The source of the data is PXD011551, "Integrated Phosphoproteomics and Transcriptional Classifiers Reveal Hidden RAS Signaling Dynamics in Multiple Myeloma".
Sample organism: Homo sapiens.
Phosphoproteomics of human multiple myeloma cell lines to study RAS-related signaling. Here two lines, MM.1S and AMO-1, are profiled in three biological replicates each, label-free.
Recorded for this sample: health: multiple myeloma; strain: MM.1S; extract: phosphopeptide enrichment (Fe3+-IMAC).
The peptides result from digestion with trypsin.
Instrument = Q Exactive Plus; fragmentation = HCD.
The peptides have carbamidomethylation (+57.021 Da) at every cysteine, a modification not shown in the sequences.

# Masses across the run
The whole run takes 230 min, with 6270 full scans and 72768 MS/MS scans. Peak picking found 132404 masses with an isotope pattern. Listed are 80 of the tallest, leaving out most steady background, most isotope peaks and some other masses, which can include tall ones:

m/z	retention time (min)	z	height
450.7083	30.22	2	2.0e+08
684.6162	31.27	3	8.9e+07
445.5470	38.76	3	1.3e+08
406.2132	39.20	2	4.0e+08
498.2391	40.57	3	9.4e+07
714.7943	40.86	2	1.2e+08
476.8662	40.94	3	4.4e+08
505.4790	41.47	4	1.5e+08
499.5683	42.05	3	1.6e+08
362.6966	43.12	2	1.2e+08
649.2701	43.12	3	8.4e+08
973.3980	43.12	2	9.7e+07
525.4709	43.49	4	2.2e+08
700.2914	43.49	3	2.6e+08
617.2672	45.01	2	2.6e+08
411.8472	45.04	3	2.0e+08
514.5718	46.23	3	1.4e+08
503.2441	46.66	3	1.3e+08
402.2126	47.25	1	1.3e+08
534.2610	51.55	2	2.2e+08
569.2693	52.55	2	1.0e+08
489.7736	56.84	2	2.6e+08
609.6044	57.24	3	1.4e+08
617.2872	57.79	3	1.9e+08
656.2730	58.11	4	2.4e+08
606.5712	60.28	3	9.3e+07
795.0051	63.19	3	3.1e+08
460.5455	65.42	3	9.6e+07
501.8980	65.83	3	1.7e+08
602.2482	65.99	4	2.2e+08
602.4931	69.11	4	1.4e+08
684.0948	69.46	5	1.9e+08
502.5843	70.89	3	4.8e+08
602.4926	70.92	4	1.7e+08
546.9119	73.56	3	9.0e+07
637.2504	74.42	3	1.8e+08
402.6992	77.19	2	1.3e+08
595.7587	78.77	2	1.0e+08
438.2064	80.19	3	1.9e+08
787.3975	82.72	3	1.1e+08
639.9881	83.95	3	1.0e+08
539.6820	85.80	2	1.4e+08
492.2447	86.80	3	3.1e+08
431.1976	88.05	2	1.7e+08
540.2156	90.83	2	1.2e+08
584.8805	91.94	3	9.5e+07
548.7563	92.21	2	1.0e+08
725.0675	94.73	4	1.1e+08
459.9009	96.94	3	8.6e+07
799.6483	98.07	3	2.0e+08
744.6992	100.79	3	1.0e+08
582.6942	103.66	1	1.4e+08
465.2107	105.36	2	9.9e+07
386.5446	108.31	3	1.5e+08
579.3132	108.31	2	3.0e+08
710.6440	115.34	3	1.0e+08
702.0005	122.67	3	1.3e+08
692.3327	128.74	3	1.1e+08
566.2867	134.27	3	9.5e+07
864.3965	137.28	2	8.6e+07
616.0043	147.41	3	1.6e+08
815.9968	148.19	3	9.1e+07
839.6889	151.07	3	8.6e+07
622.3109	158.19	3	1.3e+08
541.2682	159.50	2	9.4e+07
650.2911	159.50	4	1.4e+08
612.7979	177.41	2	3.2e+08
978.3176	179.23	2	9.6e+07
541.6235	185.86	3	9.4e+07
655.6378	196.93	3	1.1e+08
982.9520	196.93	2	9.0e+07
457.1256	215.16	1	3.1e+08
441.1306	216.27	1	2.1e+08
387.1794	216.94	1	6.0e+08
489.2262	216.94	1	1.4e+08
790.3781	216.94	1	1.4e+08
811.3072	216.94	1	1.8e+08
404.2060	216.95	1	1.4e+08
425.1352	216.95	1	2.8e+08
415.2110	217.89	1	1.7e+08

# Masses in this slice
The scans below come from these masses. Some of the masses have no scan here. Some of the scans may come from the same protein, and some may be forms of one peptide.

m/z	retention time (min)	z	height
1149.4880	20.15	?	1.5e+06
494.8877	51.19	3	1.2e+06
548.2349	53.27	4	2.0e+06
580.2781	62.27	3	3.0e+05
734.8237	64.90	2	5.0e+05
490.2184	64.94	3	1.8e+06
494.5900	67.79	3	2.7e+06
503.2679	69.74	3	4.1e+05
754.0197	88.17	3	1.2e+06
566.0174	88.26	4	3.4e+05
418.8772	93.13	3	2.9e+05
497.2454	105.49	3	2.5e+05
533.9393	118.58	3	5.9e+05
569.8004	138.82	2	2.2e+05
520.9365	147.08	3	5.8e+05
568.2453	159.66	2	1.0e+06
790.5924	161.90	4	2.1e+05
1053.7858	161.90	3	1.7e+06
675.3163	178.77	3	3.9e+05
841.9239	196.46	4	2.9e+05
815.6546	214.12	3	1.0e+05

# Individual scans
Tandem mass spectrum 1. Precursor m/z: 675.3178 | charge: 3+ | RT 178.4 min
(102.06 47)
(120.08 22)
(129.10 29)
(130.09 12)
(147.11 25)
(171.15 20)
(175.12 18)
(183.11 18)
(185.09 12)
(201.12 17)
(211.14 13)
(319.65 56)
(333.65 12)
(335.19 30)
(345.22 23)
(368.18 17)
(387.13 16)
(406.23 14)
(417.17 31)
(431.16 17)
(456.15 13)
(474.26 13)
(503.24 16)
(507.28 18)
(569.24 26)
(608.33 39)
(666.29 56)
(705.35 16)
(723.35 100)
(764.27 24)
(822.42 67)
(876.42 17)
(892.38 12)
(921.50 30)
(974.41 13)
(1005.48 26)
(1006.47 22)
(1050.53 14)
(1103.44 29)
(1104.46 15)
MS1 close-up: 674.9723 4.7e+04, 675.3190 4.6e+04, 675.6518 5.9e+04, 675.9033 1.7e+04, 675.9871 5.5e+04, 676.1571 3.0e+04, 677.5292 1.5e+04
Leading candidate: IPCES[Phospho]PPLEVVDTTASTK (confidence 0.99)
From: Proliferation marker protein Ki-67 (MKI67, P46013)
What each peak is:
(102.06 47) (Imm-E)
(120.08 22) (unknown)
(129.10 29) (y1-H2O)
(130.09 12) (y1-NH3)
(147.11 25) (y1)
(171.15 20) (unknown)
(175.12 18) (unknown)
(183.11 18) (unknown)
(185.09 12) (unknown)
(201.12 17) (unknown)
(211.14 13) (b2)
(319.65 56) (unknown)
(333.65 12) (unknown)
(335.19 30) (y3)
(345.22 23) (unknown)
(368.18 17) (unknown)
(387.13 16) (int. PCE)
(406.23 14) (y4)
(417.17 31) (unknown)
(431.16 17) (unknown)
(456.15 13) (unknown)
(474.26 13) (unknown)
(503.24 16) (unknown)
(507.28 18) (y5)
(569.24 26) (b5-H3PO4)
(608.33 39) (y6)
(666.29 56) (b6-H3PO4)
(705.35 16) (y7-H2O)
(723.35 100) (y7)
(764.27 24) (b6)
(822.42 67) (y8)
(876.42 17) (b8-H3PO4)
(892.38 12) (unknown)
(921.50 30) (y9)
(974.41 13) (b8)
(1005.48 26) (b9-H3PO4)
(1006.47 22) (unknown)
(1050.53 14) (y10)
(1103.44 29) (b9)
(1104.46 15) (unknown)

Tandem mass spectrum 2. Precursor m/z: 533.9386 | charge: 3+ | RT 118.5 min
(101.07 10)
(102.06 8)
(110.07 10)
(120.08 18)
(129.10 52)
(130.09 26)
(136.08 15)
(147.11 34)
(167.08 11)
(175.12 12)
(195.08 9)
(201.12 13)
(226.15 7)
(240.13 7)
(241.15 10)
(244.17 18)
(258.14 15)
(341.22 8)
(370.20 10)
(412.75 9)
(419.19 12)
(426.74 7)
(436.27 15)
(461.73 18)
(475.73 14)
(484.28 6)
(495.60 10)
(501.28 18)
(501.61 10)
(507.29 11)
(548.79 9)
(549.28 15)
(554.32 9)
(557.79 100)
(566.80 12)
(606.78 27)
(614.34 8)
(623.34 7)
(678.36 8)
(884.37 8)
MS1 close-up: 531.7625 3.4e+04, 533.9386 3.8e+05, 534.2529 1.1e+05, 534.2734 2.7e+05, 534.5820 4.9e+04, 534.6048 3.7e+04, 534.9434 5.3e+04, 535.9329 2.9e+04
Leading candidate: RRVS[Phospho]SNGIFDLQK (confidence 0.85); else RRVSS[Phospho]NGIFDLQK (confidence 0.10)
From: Multiple C2 and transmembrane domain-containing protein 2 (MCTP2, Q6DN12)
What each peak is (first sequence):
(101.07 10) (Imm-Q)
(102.06 8) (unknown)
(110.07 10) (unknown)
(120.08 18) (Imm-F)
(129.10 52) (y1-H2O)
(130.09 26) (y1-NH3)
(136.08 15) (unknown)
(147.11 34) (y1)
(167.08 11) (unknown)
(175.12 12) (unknown)
(195.08 9) (unknown)
(201.12 13) (unknown)
(226.15 7) (unknown)
(240.13 7) (unknown)
(241.15 10) (b4-H3PO4++)
(244.17 18) (unknown)
(258.14 15) (y2-NH3)
(341.22 8) (unknown)
(370.20 10) (b7-H3PO4++)
(412.75 9) (unknown)
(419.19 12) (b7++)
(426.74 7) (b8-H3PO4++)
(436.27 15) (unknown)
(461.73 18) (unknown)
(475.73 14) (b8++)
(484.28 6) (unknown)
(495.60 10) (unknown)
(501.28 18) (precursor-H3PO4+++)
(501.61 10) (unknown)
(507.29 11) (unknown)
(548.79 9) (unknown)
(549.28 15) (unknown)
(554.32 9) (unknown)
(557.79 100) (b10-H3PO4++)
(566.80 12) (unknown)
(606.78 27) (b10++)
(614.34 8) (b11-H3PO4++)
(623.34 7) (unknown)
(678.36 8) (b12-H3PO4++)
(884.37 8) (unknown)

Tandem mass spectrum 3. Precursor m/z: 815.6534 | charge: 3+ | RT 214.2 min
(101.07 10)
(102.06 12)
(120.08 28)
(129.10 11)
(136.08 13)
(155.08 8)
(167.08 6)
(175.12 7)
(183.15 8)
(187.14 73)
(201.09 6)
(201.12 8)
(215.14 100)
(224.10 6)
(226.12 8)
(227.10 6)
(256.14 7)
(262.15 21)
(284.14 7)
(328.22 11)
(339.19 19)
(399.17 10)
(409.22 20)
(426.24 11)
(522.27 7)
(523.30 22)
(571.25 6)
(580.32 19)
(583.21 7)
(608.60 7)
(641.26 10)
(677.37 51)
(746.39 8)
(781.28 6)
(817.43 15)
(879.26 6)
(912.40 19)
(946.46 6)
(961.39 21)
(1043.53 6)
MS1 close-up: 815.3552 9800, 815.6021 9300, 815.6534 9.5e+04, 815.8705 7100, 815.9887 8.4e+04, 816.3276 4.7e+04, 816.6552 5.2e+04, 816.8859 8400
Leading candidate: TLLPWDS[Phospho]DES[Phospho]PEAS[Phospho]PGPPGPR (confidence 0.90)
From: Histone-lysine N-methyltransferase 2B (KMT2B, Q9UMN6)
What each peak is:
(101.07 10) (unknown)
(102.06 12) (Imm-E)
(120.08 28) (unknown)
(129.10 11) (unknown)
(136.08 13) (unknown)
(155.08 8) (int. PG)
(167.08 6) (unknown)
(175.12 7) (y1)
(183.15 8) (unknown)
(187.14 73) (a2)
(201.09 6) (int. EA)
(201.12 8) (unknown)
(215.14 100) (b2)
(224.10 6) (unknown)
(226.12 8) (unknown)
(227.10 6) (int. PE)
(256.14 7) (int. PW-CO)
(262.15 21) (y5++)
(284.14 7) (int. PW)
(328.22 11) (b3)
(339.19 19) (y7++)
(399.17 10) (int. PWD)
(409.22 20) (y4-NH3)
(426.24 11) (y4)
(522.27 7) (y11-H3PO4++)
(523.30 22) (y5)
(571.25 6) (y11++)
(580.32 19) (y6)
(583.21 7) (unknown)
(608.60 7) (unknown)
(641.26 10) (unknown)
(677.37 51) (y7)
(746.39 8) (y8-H3PO4)
(781.28 6) (unknown)
(817.43 15) (y9-H3PO4)
(879.26 6) (unknown)
(912.40 19) (unknown)
(946.46 6) (unknown)
(961.39 21) (unknown)
(1043.53 6) (y11-H3PO4)

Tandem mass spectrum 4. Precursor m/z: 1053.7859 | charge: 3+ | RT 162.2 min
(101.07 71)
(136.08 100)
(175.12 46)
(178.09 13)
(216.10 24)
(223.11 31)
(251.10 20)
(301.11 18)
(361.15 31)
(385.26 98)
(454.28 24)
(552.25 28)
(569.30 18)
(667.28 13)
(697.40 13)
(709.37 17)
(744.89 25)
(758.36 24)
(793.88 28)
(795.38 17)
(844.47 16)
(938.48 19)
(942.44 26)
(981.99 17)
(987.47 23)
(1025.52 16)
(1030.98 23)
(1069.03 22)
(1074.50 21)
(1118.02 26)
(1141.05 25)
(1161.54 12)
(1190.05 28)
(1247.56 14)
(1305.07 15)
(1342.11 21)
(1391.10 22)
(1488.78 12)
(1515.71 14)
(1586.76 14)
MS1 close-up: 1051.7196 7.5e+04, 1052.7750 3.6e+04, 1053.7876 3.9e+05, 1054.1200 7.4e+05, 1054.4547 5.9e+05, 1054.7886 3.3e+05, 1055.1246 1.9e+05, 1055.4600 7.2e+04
Leading candidate: YSQGDDDGSSSSGGSSVAGSQSTLFKDS[Phospho]PLR (confidence 0.99)
From: SUN domain-containing protein 2 (SUN2, Q9UH99)
What each peak is:
(101.07 71) (Imm-Q)
(136.08 100) (Imm-Y)
(175.12 46) (y1)
(178.09 13) (unknown)
(216.10 24) (int. SQ)
(223.11 31) (a2)
(251.10 20) (b2)
(301.11 18) (int. QGD)
(361.15 31) (b3-H2O)
(385.26 98) (y3)
(454.28 24) (y4-H3PO4)
(552.25 28) (y4)
(569.30 18) (y5-H3PO4)
(667.28 13) (y5)
(697.40 13) (y6-H3PO4)
(709.37 17) (y13-H3PO4++)
(744.89 25) (y14-H3PO4++)
(758.36 24) (y13++)
(793.88 28) (y14++)
(795.38 17) (y6)
(844.47 16) (y7-H3PO4)
(938.48 19) (y19-H3PO4++)
(942.44 26) (y7)
(981.99 17) (y20-H3PO4++)
(987.47 23) (y19++)
(1025.52 16) (y21-H3PO4++)
(1030.98 23) (y20++)
(1069.03 22) (y22-H3PO4++)
(1074.50 21) (y21++)
(1118.02 26) (y22++)
(1141.05 25) (y24-H3PO4++)
(1161.54 12) (y23++)
(1190.05 28) (y24++)
(1247.56 14) (y25++)
(1305.07 15) (y26++)
(1342.11 21) (y28-H3PO4++)
(1391.10 22) (y28++)
(1488.78 12) (y14-H3PO4)
(1515.71 14) (y13)
(1586.76 14) (y14)

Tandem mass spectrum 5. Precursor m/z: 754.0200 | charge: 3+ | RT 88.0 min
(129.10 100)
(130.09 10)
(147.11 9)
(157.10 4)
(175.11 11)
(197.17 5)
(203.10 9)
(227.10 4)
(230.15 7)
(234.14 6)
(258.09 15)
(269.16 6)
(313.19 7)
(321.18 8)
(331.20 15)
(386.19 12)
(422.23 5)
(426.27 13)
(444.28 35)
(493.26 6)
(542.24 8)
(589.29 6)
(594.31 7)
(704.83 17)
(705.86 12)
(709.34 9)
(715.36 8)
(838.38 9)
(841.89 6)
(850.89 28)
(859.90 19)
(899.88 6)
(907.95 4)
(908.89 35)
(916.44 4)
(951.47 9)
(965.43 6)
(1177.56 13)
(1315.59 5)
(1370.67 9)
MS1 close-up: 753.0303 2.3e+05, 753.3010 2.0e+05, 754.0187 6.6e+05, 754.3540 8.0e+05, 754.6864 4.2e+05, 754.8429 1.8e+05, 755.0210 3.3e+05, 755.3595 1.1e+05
Leading candidate: TTKIPCKSS[Phospho]PELEDTATSSK (confidence 0.75); else TTKIPCKS[Phospho]SPELEDTATSSK (confidence 0.25)
From: Proliferation marker protein Ki-67 (MKI67, P46013)
What each peak is (first sequence):
(129.10 100) (y1-H2O)
(130.09 10) (y1-NH3)
(147.11 9) (y1)
(157.10 4) (b3-H2O++)
(175.11 11) (a2)
(197.17 5) (unknown)
(203.10 9) (b2)
(227.10 4) (int. PE)
(230.15 7) (int. TK)
(234.14 6) (y2)
(258.09 15) (int. PC)
(269.16 6) (unknown)
(313.19 7) (b3-H2O)
(321.18 8) (y3)
(331.20 15) (b3)
(386.19 12) (int. PCK)
(422.23 5) (y4)
(426.27 13) (b4-H2O)
(444.28 35) (b4)
(493.26 6) (y5)
(542.24 8) (unknown)
(589.29 6) (y11++)
(594.31 7) (y6)
(704.83 17) (unknown)
(705.86 12) (unknown)
(709.34 9) (y7)
(715.36 8) (unknown)
(838.38 9) (y8)
(841.89 6) (unknown)
(850.89 28) (unknown)
(859.90 19) (y16-H3PO4++)
(899.88 6) (y16-H2O++)
(907.95 4) (unknown)
(908.89 35) (y16++)
(916.44 4) (y17-H3PO4++)
(951.47 9) (y9)
(965.43 6) (y17++)
(1177.56 13) (y11)
(1315.59 5) (unknown)
(1370.67 9) (unknown)

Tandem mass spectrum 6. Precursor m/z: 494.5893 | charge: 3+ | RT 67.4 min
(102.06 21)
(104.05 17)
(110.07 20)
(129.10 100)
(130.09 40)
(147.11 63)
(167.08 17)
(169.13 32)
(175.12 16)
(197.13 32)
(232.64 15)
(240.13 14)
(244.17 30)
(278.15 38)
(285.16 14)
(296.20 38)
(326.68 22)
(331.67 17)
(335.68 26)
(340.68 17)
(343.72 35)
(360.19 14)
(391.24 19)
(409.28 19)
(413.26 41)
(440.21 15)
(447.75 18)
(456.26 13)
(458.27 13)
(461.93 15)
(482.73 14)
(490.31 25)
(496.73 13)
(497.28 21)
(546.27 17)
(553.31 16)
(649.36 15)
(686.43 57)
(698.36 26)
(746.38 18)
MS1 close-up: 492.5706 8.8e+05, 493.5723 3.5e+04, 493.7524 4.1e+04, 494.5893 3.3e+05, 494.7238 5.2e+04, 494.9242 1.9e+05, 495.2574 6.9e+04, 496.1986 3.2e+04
Leading candidate: ARGKS[Phospho]SEPVVIMK (confidence 0.60); else ARGKSS[Phospho]EPVVIMK (confidence 0.40)
From: Proliferation marker protein Ki-67 (MKI67, P46013)
What each peak is (first sequence):
(102.06 21) (Imm-E)
(104.05 17) (Imm-M)
(110.07 20) (unknown)
(129.10 100) (y1-H2O)
(130.09 40) (y1-NH3)
(147.11 63) (y1)
(167.08 17) (unknown)
(169.13 32) (int. PV-CO)
(175.12 16) (unknown)
(197.13 32) (int. PV)
(232.64 15) (unknown)
(240.13 14) (unknown)
(244.17 30) (unknown)
(278.15 38) (y2)
(285.16 14) (unknown)
(296.20 38) (int. PVV)
(326.68 22) (unknown)
(331.67 17) (unknown)
(335.68 26) (unknown)
(340.68 17) (unknown)
(343.72 35) (y6++)
(360.19 14) (unknown)
(391.24 19) (y3)
(409.28 19) (int. PVVI)
(413.26 41) (b4)
(440.21 15) (unknown)
(447.75 18) (b9-H3PO4++)
(456.26 13) (unknown)
(458.27 13) (unknown)
(461.93 15) (precursor-H3PO4+++)
(482.73 14) (unknown)
(490.31 25) (y4)
(496.73 13) (b9++)
(497.28 21) (b10-H3PO4++)
(546.27 17) (b10++)
(553.31 16) (unknown)
(649.36 15) (unknown)
(686.43 57) (y6)
(698.36 26) (b7-H3PO4)
(746.38 18) (unknown)

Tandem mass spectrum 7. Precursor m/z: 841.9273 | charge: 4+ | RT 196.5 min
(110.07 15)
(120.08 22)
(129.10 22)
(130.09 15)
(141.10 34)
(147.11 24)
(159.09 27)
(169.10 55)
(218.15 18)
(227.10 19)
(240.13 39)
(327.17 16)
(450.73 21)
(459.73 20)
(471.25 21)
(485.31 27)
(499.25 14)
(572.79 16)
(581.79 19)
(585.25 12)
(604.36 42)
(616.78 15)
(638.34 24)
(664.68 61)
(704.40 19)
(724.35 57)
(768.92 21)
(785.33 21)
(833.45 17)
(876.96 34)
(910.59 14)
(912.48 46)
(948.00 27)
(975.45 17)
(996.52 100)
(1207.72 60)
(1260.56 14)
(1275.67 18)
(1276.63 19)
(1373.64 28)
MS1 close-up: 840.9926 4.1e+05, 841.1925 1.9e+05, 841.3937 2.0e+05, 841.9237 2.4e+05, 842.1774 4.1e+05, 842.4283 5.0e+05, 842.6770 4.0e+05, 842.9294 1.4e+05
Leading candidate: WQRPSS[Phospho]PPPFLPAASEEAEPAEGLRVPGLAK (confidence 0.80); else WQRPS[Phospho]SPPPFLPAASEEAEPAEGLRVPGLAK (confidence 0.20)
From: Taperin (TPRN, Q4KMQ1)
What each peak is (first sequence):
(110.07 15) (unknown)
(120.08 22) (Imm-F)
(129.10 22) (y1-H2O)
(130.09 15) (y1-NH3)
(141.10 34) (int. PA-CO)
(147.11 24) (y1)
(159.09 27) (Imm-W)
(169.10 55) (int. PA)
(218.15 18) (y2)
(227.10 19) (int. EP)
(240.13 39) (int. PAA)
(327.17 16) (int. PAAS)
(450.73 21) (unknown)
(459.73 20) (b8-H3PO4++)
(471.25 21) (b3)
(485.31 27) (y5)
(499.25 14) (unknown)
(572.79 16) (unknown)
(581.79 19) (b10-H3PO4++)
(585.25 12) (int. PAASEE)
(604.36 42) (y12++)
(616.78 15) (unknown)
(638.34 24) (b11-H3PO4++)
(664.68 61) (y20+++)
(704.40 19) (y14++)
(724.35 57) (b6-H3PO4)
(768.92 21) (y15++)
(785.33 21) (unknown)
(833.45 17) (y16++)
(876.96 34) (y17++)
(910.59 14) (y9)
(912.48 46) (y18++)
(948.00 27) (y19++)
(975.45 17) (unknown)
(996.52 100) (y20++)
(1207.72 60) (y12)
(1260.56 14) (b10)
(1275.67 18) (b11-H3PO4)
(1276.63 19) (unknown)
(1373.64 28) (b11)

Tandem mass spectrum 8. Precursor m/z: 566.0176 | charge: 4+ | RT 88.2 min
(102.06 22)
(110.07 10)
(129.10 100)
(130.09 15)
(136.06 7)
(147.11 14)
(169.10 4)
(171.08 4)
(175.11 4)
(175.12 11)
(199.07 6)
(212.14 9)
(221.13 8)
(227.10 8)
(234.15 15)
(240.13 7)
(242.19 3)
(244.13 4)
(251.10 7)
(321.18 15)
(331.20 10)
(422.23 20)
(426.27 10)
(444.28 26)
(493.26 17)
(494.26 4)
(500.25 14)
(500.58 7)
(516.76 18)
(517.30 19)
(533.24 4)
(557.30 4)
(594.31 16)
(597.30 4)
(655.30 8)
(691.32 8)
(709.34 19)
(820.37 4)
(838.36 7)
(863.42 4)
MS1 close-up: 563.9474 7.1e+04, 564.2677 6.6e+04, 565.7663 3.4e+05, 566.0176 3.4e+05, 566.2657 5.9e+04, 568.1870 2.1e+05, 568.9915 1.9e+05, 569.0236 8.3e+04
Leading candidate: TTKIPCKSS[Phospho]PELEDTATSSK via the M+1 peak (confidence 0.80); else TTKIPCKS[Phospho]SPELEDTATSSK via the M+1 peak (confidence 0.20)
From: Proliferation marker protein Ki-67 (MKI67, P46013)
What each peak is (first sequence):
(102.06 22) (Imm-E)
(110.07 10) (unknown)
(129.10 100) (y1-H2O)
(130.09 15) (y1-NH3)
(136.06 7) (unknown)
(147.11 14) (y1)
(169.10 4) (unknown)
(171.08 4) (unknown)
(175.11 4) (a2)
(175.12 11) (unknown)
(199.07 6) (unknown)
(212.14 9) (unknown)
(221.13 8) (unknown)
(227.10 8) (int. PE)
(234.15 15) (y2)
(240.13 7) (unknown)
(242.19 3) (int. KI)
(244.13 4) (unknown)
(251.10 7) (unknown)
(321.18 15) (y3)
(331.20 10) (b3)
(422.23 20) (y4)
(426.27 10) (b4-H2O)
(444.28 26) (b4)
(493.26 17) (y5)
(494.26 4) (unknown)
(500.25 14) (unknown)
(500.58 7) (unknown)
(516.76 18) (unknown)
(517.30 19) (unknown)
(533.24 4) (b9-H2O++)
(557.30 4) (unknown)
(594.31 16) (y6)
(597.30 4) (unknown)
(655.30 8) (b11++)
(691.32 8) (y7-H2O)
(709.34 19) (y7)
(820.37 4) (y8-H2O)
(838.36 7) (unknown)
(863.42 4) (unknown)

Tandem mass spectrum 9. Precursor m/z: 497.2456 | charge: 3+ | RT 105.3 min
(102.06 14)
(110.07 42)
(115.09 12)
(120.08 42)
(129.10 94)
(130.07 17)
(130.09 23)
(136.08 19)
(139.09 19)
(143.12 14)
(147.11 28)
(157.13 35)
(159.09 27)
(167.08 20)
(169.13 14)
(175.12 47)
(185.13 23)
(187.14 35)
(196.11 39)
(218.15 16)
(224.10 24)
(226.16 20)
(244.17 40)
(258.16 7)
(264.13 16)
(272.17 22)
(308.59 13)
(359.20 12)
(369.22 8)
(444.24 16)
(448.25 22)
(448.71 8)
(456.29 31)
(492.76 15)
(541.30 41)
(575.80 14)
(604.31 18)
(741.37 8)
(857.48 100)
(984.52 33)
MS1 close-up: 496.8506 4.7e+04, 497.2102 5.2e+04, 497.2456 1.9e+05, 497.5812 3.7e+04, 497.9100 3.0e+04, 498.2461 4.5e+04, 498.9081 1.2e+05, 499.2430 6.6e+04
Leading candidate: LAGS[Phospho]PPGSGQWKPK (confidence 0.99)
From: Taperin (TPRN, Q4KMQ1)
What each peak is:
(102.06 14) (unknown)
(110.07 42) (unknown)
(115.09 12) (unknown)
(120.08 42) (unknown)
(129.10 94) (y1-H2O)
(130.07 17) (unknown)
(130.09 23) (y1-NH3)
(136.08 19) (unknown)
(139.09 19) (unknown)
(143.12 14) (unknown)
(147.11 28) (y1)
(157.13 35) (a2)
(159.09 27) (Imm-W)
(167.08 20) (unknown)
(169.13 14) (unknown)
(175.12 47) (unknown)
(185.13 23) (b2)
(187.14 35) (unknown)
(196.11 39) (unknown)
(218.15 16) (unknown)
(224.10 24) (unknown)
(226.16 20) (y2-H2O)
(244.17 40) (y2)
(258.16 7) (unknown)
(264.13 16) (unknown)
(272.17 22) (unknown)
(308.59 13) (unknown)
(359.20 12) (unknown)
(369.22 8) (unknown)
(444.24 16) (y8++)
(448.25 22) (unknown)
(448.71 8) (unknown)
(456.29 31) (unknown)
(492.76 15) (y9++)
(541.30 41) (y10++)
(575.80 14) (y11-H3PO4++)
(604.31 18) (y12-H3PO4++)
(741.37 8) (unknown)
(857.48 100) (unknown)
(984.52 33) (y9)

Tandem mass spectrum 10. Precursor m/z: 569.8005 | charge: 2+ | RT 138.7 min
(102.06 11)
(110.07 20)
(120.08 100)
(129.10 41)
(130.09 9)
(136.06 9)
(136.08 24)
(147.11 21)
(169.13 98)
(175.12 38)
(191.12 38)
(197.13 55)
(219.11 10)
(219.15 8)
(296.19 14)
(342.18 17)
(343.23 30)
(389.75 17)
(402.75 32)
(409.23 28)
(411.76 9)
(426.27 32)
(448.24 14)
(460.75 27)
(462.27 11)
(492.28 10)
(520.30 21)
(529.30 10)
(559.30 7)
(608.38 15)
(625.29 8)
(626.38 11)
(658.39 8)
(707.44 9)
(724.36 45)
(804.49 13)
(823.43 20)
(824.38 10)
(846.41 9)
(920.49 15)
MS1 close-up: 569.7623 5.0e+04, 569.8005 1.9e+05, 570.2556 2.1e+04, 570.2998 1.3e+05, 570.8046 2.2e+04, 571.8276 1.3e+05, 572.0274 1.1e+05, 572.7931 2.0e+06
Leading candidate: FAPVVTT[Phospho]PVK (confidence 0.98)
From: Histone-lysine N-methyltransferase 2B (KMT2B, Q9UMN6)
What each peak is:
(102.06 11) (unknown)
(110.07 20) (unknown)
(120.08 100) (Imm-F)
(129.10 41) (y1-H2O)
(130.09 9) (y1-NH3)
(136.06 9) (unknown)
(136.08 24) (unknown)
(147.11 21) (y1)
(169.13 98) (int. PV-CO)
(175.12 38) (unknown)
(191.12 38) (a2)
(197.13 55) (int. PV)
(219.11 10) (b2)
(219.15 8) (unknown)
(296.19 14) (int. PVV)
(342.18 17) (unknown)
(343.23 30) (y3)
(389.75 17) (unknown)
(402.75 32) (unknown)
(409.23 28) (unknown)
(411.76 9) (y8-H3PO4++)
(426.27 32) (y4-H3PO4)
(448.24 14) (unknown)
(460.75 27) (y8++)
(462.27 11) (unknown)
(492.28 10) (unknown)
(520.30 21) (unknown)
(529.30 10) (unknown)
(559.30 7) (unknown)
(608.38 15) (unknown)
(625.29 8) (y5)
(626.38 11) (y6-H3PO4)
(658.39 8) (unknown)
(707.44 9) (unknown)
(724.36 45) (y6)
(804.49 13) (unknown)
(823.43 20) (y7)
(824.38 10) (unknown)
(846.41 9) (unknown)
(920.49 15) (y8)

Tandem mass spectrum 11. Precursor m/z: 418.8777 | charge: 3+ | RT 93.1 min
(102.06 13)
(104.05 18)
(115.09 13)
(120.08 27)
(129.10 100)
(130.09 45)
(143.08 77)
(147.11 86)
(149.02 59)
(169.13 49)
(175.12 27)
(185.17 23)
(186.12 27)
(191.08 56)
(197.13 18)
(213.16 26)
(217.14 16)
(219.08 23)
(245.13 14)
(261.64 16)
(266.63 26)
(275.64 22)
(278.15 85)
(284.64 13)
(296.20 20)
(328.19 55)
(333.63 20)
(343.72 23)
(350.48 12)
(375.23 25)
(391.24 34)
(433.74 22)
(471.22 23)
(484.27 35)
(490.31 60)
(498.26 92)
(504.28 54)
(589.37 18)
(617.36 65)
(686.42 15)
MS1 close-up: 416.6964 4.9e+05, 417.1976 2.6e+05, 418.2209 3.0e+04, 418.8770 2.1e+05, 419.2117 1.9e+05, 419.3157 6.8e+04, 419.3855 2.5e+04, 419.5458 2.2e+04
Leading candidate: GKS[Phospho]SEPVVIMK (confidence 0.55); else GKSS[Phospho]EPVVIMK (confidence 0.45)
From: Proliferation marker protein Ki-67 (MKI67, P46013)
What each peak is (first sequence):
(102.06 13) (Imm-E)
(104.05 18) (Imm-M)
(115.09 13) (unknown)
(120.08 27) (unknown)
(129.10 100) (y1-H2O)
(130.09 45) (y1-NH3)
(143.08 77) (unknown)
(147.11 86) (y1)
(149.02 59) (unknown)
(169.13 49) (unknown)
(175.12 27) (unknown)
(185.17 23) (unknown)
(186.12 27) (b2)
(191.08 56) (unknown)
(197.13 18) (unknown)
(213.16 26) (unknown)
(217.14 16) (unknown)
(219.08 23) (unknown)
(245.13 14) (unknown)
(261.64 16) (unknown)
(266.63 26) (unknown)
(275.64 22) (unknown)
(278.15 85) (y2)
(284.64 13) (b6-H3PO4++)
(296.20 20) (int. PVV)
(328.19 55) (unknown)
(333.63 20) (b6++)
(343.72 23) (y6++)
(350.48 12) (unknown)
(375.23 25) (unknown)
(391.24 34) (y3)
(433.74 22) (unknown)
(471.22 23) (b5-H3PO4)
(484.27 35) (unknown)
(490.31 60) (y4)
(498.26 92) (unknown)
(504.28 54) (unknown)
(589.37 18) (y5)
(617.36 65) (unknown)
(686.42 15) (y6)

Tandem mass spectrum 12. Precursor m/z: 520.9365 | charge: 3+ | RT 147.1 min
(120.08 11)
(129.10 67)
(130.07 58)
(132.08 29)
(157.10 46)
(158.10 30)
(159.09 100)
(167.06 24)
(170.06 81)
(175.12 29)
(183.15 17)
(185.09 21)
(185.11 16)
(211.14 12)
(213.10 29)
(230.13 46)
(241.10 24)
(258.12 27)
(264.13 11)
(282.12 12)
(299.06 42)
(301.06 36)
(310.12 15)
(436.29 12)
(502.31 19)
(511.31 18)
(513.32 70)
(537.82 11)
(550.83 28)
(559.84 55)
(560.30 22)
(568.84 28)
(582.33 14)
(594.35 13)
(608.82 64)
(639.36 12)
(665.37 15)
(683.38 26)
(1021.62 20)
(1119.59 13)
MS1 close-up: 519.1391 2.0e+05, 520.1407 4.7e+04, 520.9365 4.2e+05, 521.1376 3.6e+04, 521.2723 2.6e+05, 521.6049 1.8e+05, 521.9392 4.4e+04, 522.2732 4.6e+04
Leading candidate: WASPPLKTS[Phospho]PQLR (confidence 0.95)
From: Histone-lysine N-methyltransferase 2B (KMT2B, Q9UMN6)
What each peak is:
(120.08 11) (unknown)
(129.10 67) (unknown)
(130.07 58) (unknown)
(132.08 29) (unknown)
(157.10 46) (int. SP-CO)
(158.10 30) (unknown)
(159.09 100) (Imm-W)
(167.06 24) (unknown)
(170.06 81) (unknown)
(175.12 29) (y1)
(183.15 17) (int. PL-CO)
(185.09 21) (int. SP)
(185.11 16) (unknown)
(211.14 12) (int. PL)
(213.10 29) (unknown)
(230.13 46) (a2)
(241.10 24) (unknown)
(258.12 27) (b2)
(264.13 11) (unknown)
(282.12 12) (unknown)
(299.06 42) (unknown)
(301.06 36) (unknown)
(310.12 15) (unknown)
(436.29 12) (int. PPLK)
(502.31 19) (unknown)
(511.31 18) (y9-H3PO4++)
(513.32 70) (y4)
(537.82 11) (unknown)
(550.83 28) (unknown)
(559.84 55) (y10-H3PO4++)
(560.30 22) (y9++)
(568.84 28) (unknown)
(582.33 14) (y5-H3PO4)
(594.35 13) (unknown)
(608.82 64) (y10++)
(639.36 12) (unknown)
(665.37 15) (unknown)
(683.38 26) (y6-H3PO4)
(1021.62 20) (y9-H3PO4)
(1119.59 13) (y9)

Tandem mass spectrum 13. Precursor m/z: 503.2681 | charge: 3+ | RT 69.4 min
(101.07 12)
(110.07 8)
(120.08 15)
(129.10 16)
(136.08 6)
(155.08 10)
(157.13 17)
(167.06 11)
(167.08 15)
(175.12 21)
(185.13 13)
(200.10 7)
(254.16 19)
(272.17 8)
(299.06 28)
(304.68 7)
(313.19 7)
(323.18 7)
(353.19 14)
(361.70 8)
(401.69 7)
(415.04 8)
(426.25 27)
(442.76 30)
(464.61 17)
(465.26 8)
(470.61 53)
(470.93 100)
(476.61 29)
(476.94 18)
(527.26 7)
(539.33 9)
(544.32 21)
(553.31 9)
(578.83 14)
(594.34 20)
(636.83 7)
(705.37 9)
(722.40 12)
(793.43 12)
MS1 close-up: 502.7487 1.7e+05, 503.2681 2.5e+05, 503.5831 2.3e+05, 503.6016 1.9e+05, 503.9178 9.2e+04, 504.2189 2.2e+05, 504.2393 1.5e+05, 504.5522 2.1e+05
Leading candidate: RPS[Phospho]PLAPRPPPSR (confidence 0.90)
From: Histone-lysine N-methyltransferase 2B (KMT2B, Q9UMN6)
What each peak is:
(101.07 12) (unknown)
(110.07 8) (unknown)
(120.08 15) (unknown)
(129.10 16) (unknown)
(136.08 6) (unknown)
(155.08 10) (unknown)
(157.13 17) (unknown)
(167.06 11) (unknown)
(167.08 15) (unknown)
(175.12 21) (y1)
(185.13 13) (unknown)
(200.10 7) (unknown)
(254.16 19) (b2)
(272.17 8) (unknown)
(299.06 28) (unknown)
(304.68 7) (unknown)
(313.19 7) (unknown)
(323.18 7) (b3-H3PO4)
(353.19 14) (unknown)
(361.70 8) (unknown)
(401.69 7) (unknown)
(415.04 8) (unknown)
(426.25 27) (unknown)
(442.76 30) (unknown)
(464.61 17) (unknown)
(465.26 8) (unknown)
(470.61 53) (precursor-H3PO4+++)
(470.93 100) (unknown)
(476.61 29) (unknown)
(476.94 18) (unknown)
(527.26 7) (unknown)
(539.33 9) (unknown)
(544.32 21) (y10++)
(553.31 9) (y5)
(578.83 14) (y11-H3PO4++)
(594.34 20) (unknown)
(636.83 7) (unknown)
(705.37 9) (unknown)
(722.40 12) (unknown)
(793.43 12) (unknown)

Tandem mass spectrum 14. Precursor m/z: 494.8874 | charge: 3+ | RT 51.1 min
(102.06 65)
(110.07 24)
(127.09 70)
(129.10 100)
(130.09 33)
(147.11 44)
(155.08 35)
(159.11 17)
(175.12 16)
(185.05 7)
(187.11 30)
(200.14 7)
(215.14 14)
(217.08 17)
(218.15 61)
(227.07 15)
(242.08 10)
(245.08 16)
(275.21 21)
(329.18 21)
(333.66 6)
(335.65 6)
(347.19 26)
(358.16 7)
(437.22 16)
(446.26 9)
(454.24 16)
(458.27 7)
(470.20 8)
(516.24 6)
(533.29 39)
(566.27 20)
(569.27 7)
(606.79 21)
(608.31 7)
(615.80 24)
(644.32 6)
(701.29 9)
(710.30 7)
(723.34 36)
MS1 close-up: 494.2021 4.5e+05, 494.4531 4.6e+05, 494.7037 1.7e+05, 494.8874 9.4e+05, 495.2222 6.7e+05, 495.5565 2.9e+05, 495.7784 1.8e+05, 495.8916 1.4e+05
Leading candidate: GPVRS[Phospho]EDESVEAK (confidence 0.99)
From: Histone-lysine N-methyltransferase 2B (KMT2B, Q9UMN6)
What each peak is:
(102.06 65) (Imm-E)
(110.07 24) (unknown)
(127.09 70) (a2)
(129.10 100) (y1-H2O)
(130.09 33) (y1-NH3)
(147.11 44) (y1)
(155.08 35) (b2)
(159.11 17) (int. SV-CO)
(175.12 16) (unknown)
(185.05 7) (unknown)
(187.11 30) (int. SV)
(200.14 7) (y2-H2O)
(215.14 14) (unknown)
(217.08 17) (int. ES)
(218.15 61) (y2)
(227.07 15) (int. ED-H2O)
(242.08 10) (unknown)
(245.08 16) (int. ED)
(275.21 21) (unknown)
(329.18 21) (y3-H2O)
(333.66 6) (unknown)
(335.65 6) (unknown)
(347.19 26) (y3)
(358.16 7) (unknown)
(437.22 16) (unknown)
(446.26 9) (y4)
(454.24 16) (unknown)
(458.27 7) (unknown)
(470.20 8) (unknown)
(516.24 6) (unknown)
(533.29 39) (y5)
(566.27 20) (y10-H3PO4++)
(569.27 7) (unknown)
(606.79 21) (unknown)
(608.31 7) (b6-H3PO4)
(615.80 24) (y11-H3PO4++)
(644.32 6) (y6-H2O)
(701.29 9) (unknown)
(710.30 7) (unknown)
(723.34 36) (b7-H3PO4)

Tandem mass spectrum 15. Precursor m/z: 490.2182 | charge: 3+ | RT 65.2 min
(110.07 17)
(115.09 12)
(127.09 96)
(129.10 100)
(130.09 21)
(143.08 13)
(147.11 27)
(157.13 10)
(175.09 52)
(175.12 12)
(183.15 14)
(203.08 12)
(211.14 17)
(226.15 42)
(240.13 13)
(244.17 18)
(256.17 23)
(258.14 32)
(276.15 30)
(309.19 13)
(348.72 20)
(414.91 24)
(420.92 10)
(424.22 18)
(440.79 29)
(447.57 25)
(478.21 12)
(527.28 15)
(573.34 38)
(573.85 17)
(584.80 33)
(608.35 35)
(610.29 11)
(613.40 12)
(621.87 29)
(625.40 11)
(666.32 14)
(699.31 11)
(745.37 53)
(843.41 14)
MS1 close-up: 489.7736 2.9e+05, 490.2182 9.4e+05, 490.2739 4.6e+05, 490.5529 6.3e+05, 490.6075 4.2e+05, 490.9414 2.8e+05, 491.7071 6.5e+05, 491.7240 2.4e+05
Leading candidate: AMDT[Phospho]PKPAVSDEK (confidence 0.99)
From: Proliferation marker protein Ki-67 (MKI67, P46013)
What each peak is:
(110.07 17) (unknown)
(115.09 12) (unknown)
(127.09 96) (unknown)
(129.10 100) (y1-H2O)
(130.09 21) (y1-NH3)
(143.08 13) (unknown)
(147.11 27) (y1)
(157.13 10) (unknown)
(175.09 52) (a2)
(175.12 12) (unknown)
(183.15 14) (unknown)
(203.08 12) (b2)
(211.14 17) (unknown)
(226.15 42) (unknown)
(240.13 13) (unknown)
(244.17 18) (unknown)
(256.17 23) (unknown)
(258.14 32) (y2-H2O)
(276.15 30) (y2)
(309.19 13) (unknown)
(348.72 20) (unknown)
(414.91 24) (unknown)
(420.92 10) (unknown)
(424.22 18) (unknown)
(440.79 29) (unknown)
(447.57 25) (unknown)
(478.21 12) (y4)
(527.28 15) (y10-H3PO4++)
(573.34 38) (unknown)
(573.85 17) (unknown)
(584.80 33) (y11-H3PO4++)
(608.35 35) (unknown)
(610.29 11) (unknown)
(613.40 12) (unknown)
(621.87 29) (unknown)
(625.40 11) (unknown)
(666.32 14) (unknown)
(699.31 11) (y12++)
(745.37 53) (y7)
(843.41 14) (unknown)

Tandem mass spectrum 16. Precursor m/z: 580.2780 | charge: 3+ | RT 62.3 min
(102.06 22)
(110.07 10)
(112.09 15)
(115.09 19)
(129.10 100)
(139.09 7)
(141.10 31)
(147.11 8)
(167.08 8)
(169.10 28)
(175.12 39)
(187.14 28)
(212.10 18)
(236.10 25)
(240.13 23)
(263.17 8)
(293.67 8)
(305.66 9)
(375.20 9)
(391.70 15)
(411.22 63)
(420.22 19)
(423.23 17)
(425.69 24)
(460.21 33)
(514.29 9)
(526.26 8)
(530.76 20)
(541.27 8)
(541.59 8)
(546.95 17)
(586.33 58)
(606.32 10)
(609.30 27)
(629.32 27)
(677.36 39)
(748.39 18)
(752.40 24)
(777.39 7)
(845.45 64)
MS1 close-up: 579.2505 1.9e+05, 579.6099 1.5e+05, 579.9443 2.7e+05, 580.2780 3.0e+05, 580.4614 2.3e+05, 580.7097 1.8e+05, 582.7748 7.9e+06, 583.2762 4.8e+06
Leading candidate: ESAKQT[Phospho]PAPAASVTGSR via the M+1 peak (confidence 0.65); else ES[Phospho]AKQTPAPAASVTGSR via the M+1 peak (confidence 0.25)
From: Proliferation marker protein Ki-67 (MKI67, P46013)
What each peak is (first sequence):
(102.06 22) (a1)
(110.07 10) (unknown)
(112.09 15) (Imm-R-NH3)
(115.09 19) (unknown)
(129.10 100) (unknown)
(139.09 7) (unknown)
(141.10 31) (unknown)
(147.11 8) (unknown)
(167.08 8) (unknown)
(169.10 28) (unknown)
(175.12 39) (y1)
(187.14 28) (unknown)
(212.10 18) (unknown)
(236.10 25) (unknown)
(240.13 23) (int. APA)
(263.17 8) (unknown)
(293.67 8) (unknown)
(305.66 9) (unknown)
(375.20 9) (unknown)
(391.70 15) (unknown)
(411.22 63) (unknown)
(420.22 19) (y4)
(423.23 17) (y9++)
(425.69 24) (unknown)
(460.21 33) (unknown)
(514.29 9) (unknown)
(526.26 8) (b5-H2O)
(530.76 20) (unknown)
(541.27 8) (unknown)
(541.59 8) (unknown)
(546.95 17) (unknown)
(586.33 58) (unknown)
(606.32 10) (y6)
(609.30 27) (unknown)
(629.32 27) (unknown)
(677.36 39) (y7)
(748.39 18) (y8)
(752.40 24) (unknown)
(777.39 7) (unknown)
(845.45 64) (y9)

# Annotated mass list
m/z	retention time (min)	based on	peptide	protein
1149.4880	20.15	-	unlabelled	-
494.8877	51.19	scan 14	GPVRS[Phospho]EDESVEAK	KMT2B
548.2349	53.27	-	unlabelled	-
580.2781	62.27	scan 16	ESAKQT[Phospho]PAPAASVTGSR via the M+1 peak (site uncertain)	MKI67
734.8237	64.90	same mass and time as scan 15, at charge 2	AMDT[Phospho]PKPAVSDEK	MKI67
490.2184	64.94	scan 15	AMDT[Phospho]PKPAVSDEK	MKI67
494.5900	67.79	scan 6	ARGKS[Phospho]SEPVVIMK (site uncertain)	MKI67
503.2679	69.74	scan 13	RPS[Phospho]PLAPRPPPSR	KMT2B
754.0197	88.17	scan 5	TTKIPCKSS[Phospho]PELEDTATSSK (site uncertain)	MKI67
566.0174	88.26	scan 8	TTKIPCKSS[Phospho]PELEDTATSSK via the M+1 peak (site uncertain)	MKI67
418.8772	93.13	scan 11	GKS[Phospho]SEPVVIMK (site uncertain)	MKI67
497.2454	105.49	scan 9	LAGS[Phospho]PPGSGQWKPK	TPRN
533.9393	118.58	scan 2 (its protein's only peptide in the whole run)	RRVS[Phospho]SNGIFDLQK (site uncertain)	MCTP2 (rests on one peptide)
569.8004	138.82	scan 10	FAPVVTT[Phospho]PVK	KMT2B
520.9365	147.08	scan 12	WASPPLKTS[Phospho]PQLR	KMT2B
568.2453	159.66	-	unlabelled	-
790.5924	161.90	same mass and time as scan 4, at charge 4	YSQGDDDGSSSSGGSSVAGSQSTLFKDS[Phospho]PLR	SUN2
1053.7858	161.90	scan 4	YSQGDDDGSSSSGGSSVAGSQSTLFKDS[Phospho]PLR	SUN2
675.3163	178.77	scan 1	IPCES[Phospho]PPLEVVDTTASTK	MKI67
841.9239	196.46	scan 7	WQRPSS[Phospho]PPPFLPAASEEAEPAEGLRVPGLAK (site uncertain)	TPRN
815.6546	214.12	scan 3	TLLPWDS[Phospho]DES[Phospho]PEAS[Phospho]PGPPGPR	KMT2B

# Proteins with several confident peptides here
- Scans 1, 5, 6, 8, 11, 15 and 16: 6 peptides of Proliferation marker protein Ki-67 (MKI67, P46013). These scans cover residues 2386-2398, 2704-2721, 2768-2784, 2820-2839 and 3037-3049 of its 3256 residues.
- Scans 3, 10, 12, 13 and 14: 5 peptides of Histone-lysine N-methyltransferase 2B (KMT2B, Q9UMN6). These scans cover residues 707-716, 840-852, 1026-1046 and 1915-1940 of its 2715 residues.
- Scans 7 and 9: 2 peptides of Taperin (TPRN, Q4KMQ1). These scans cover residues 238-251 and 413-443 of its 711 residues.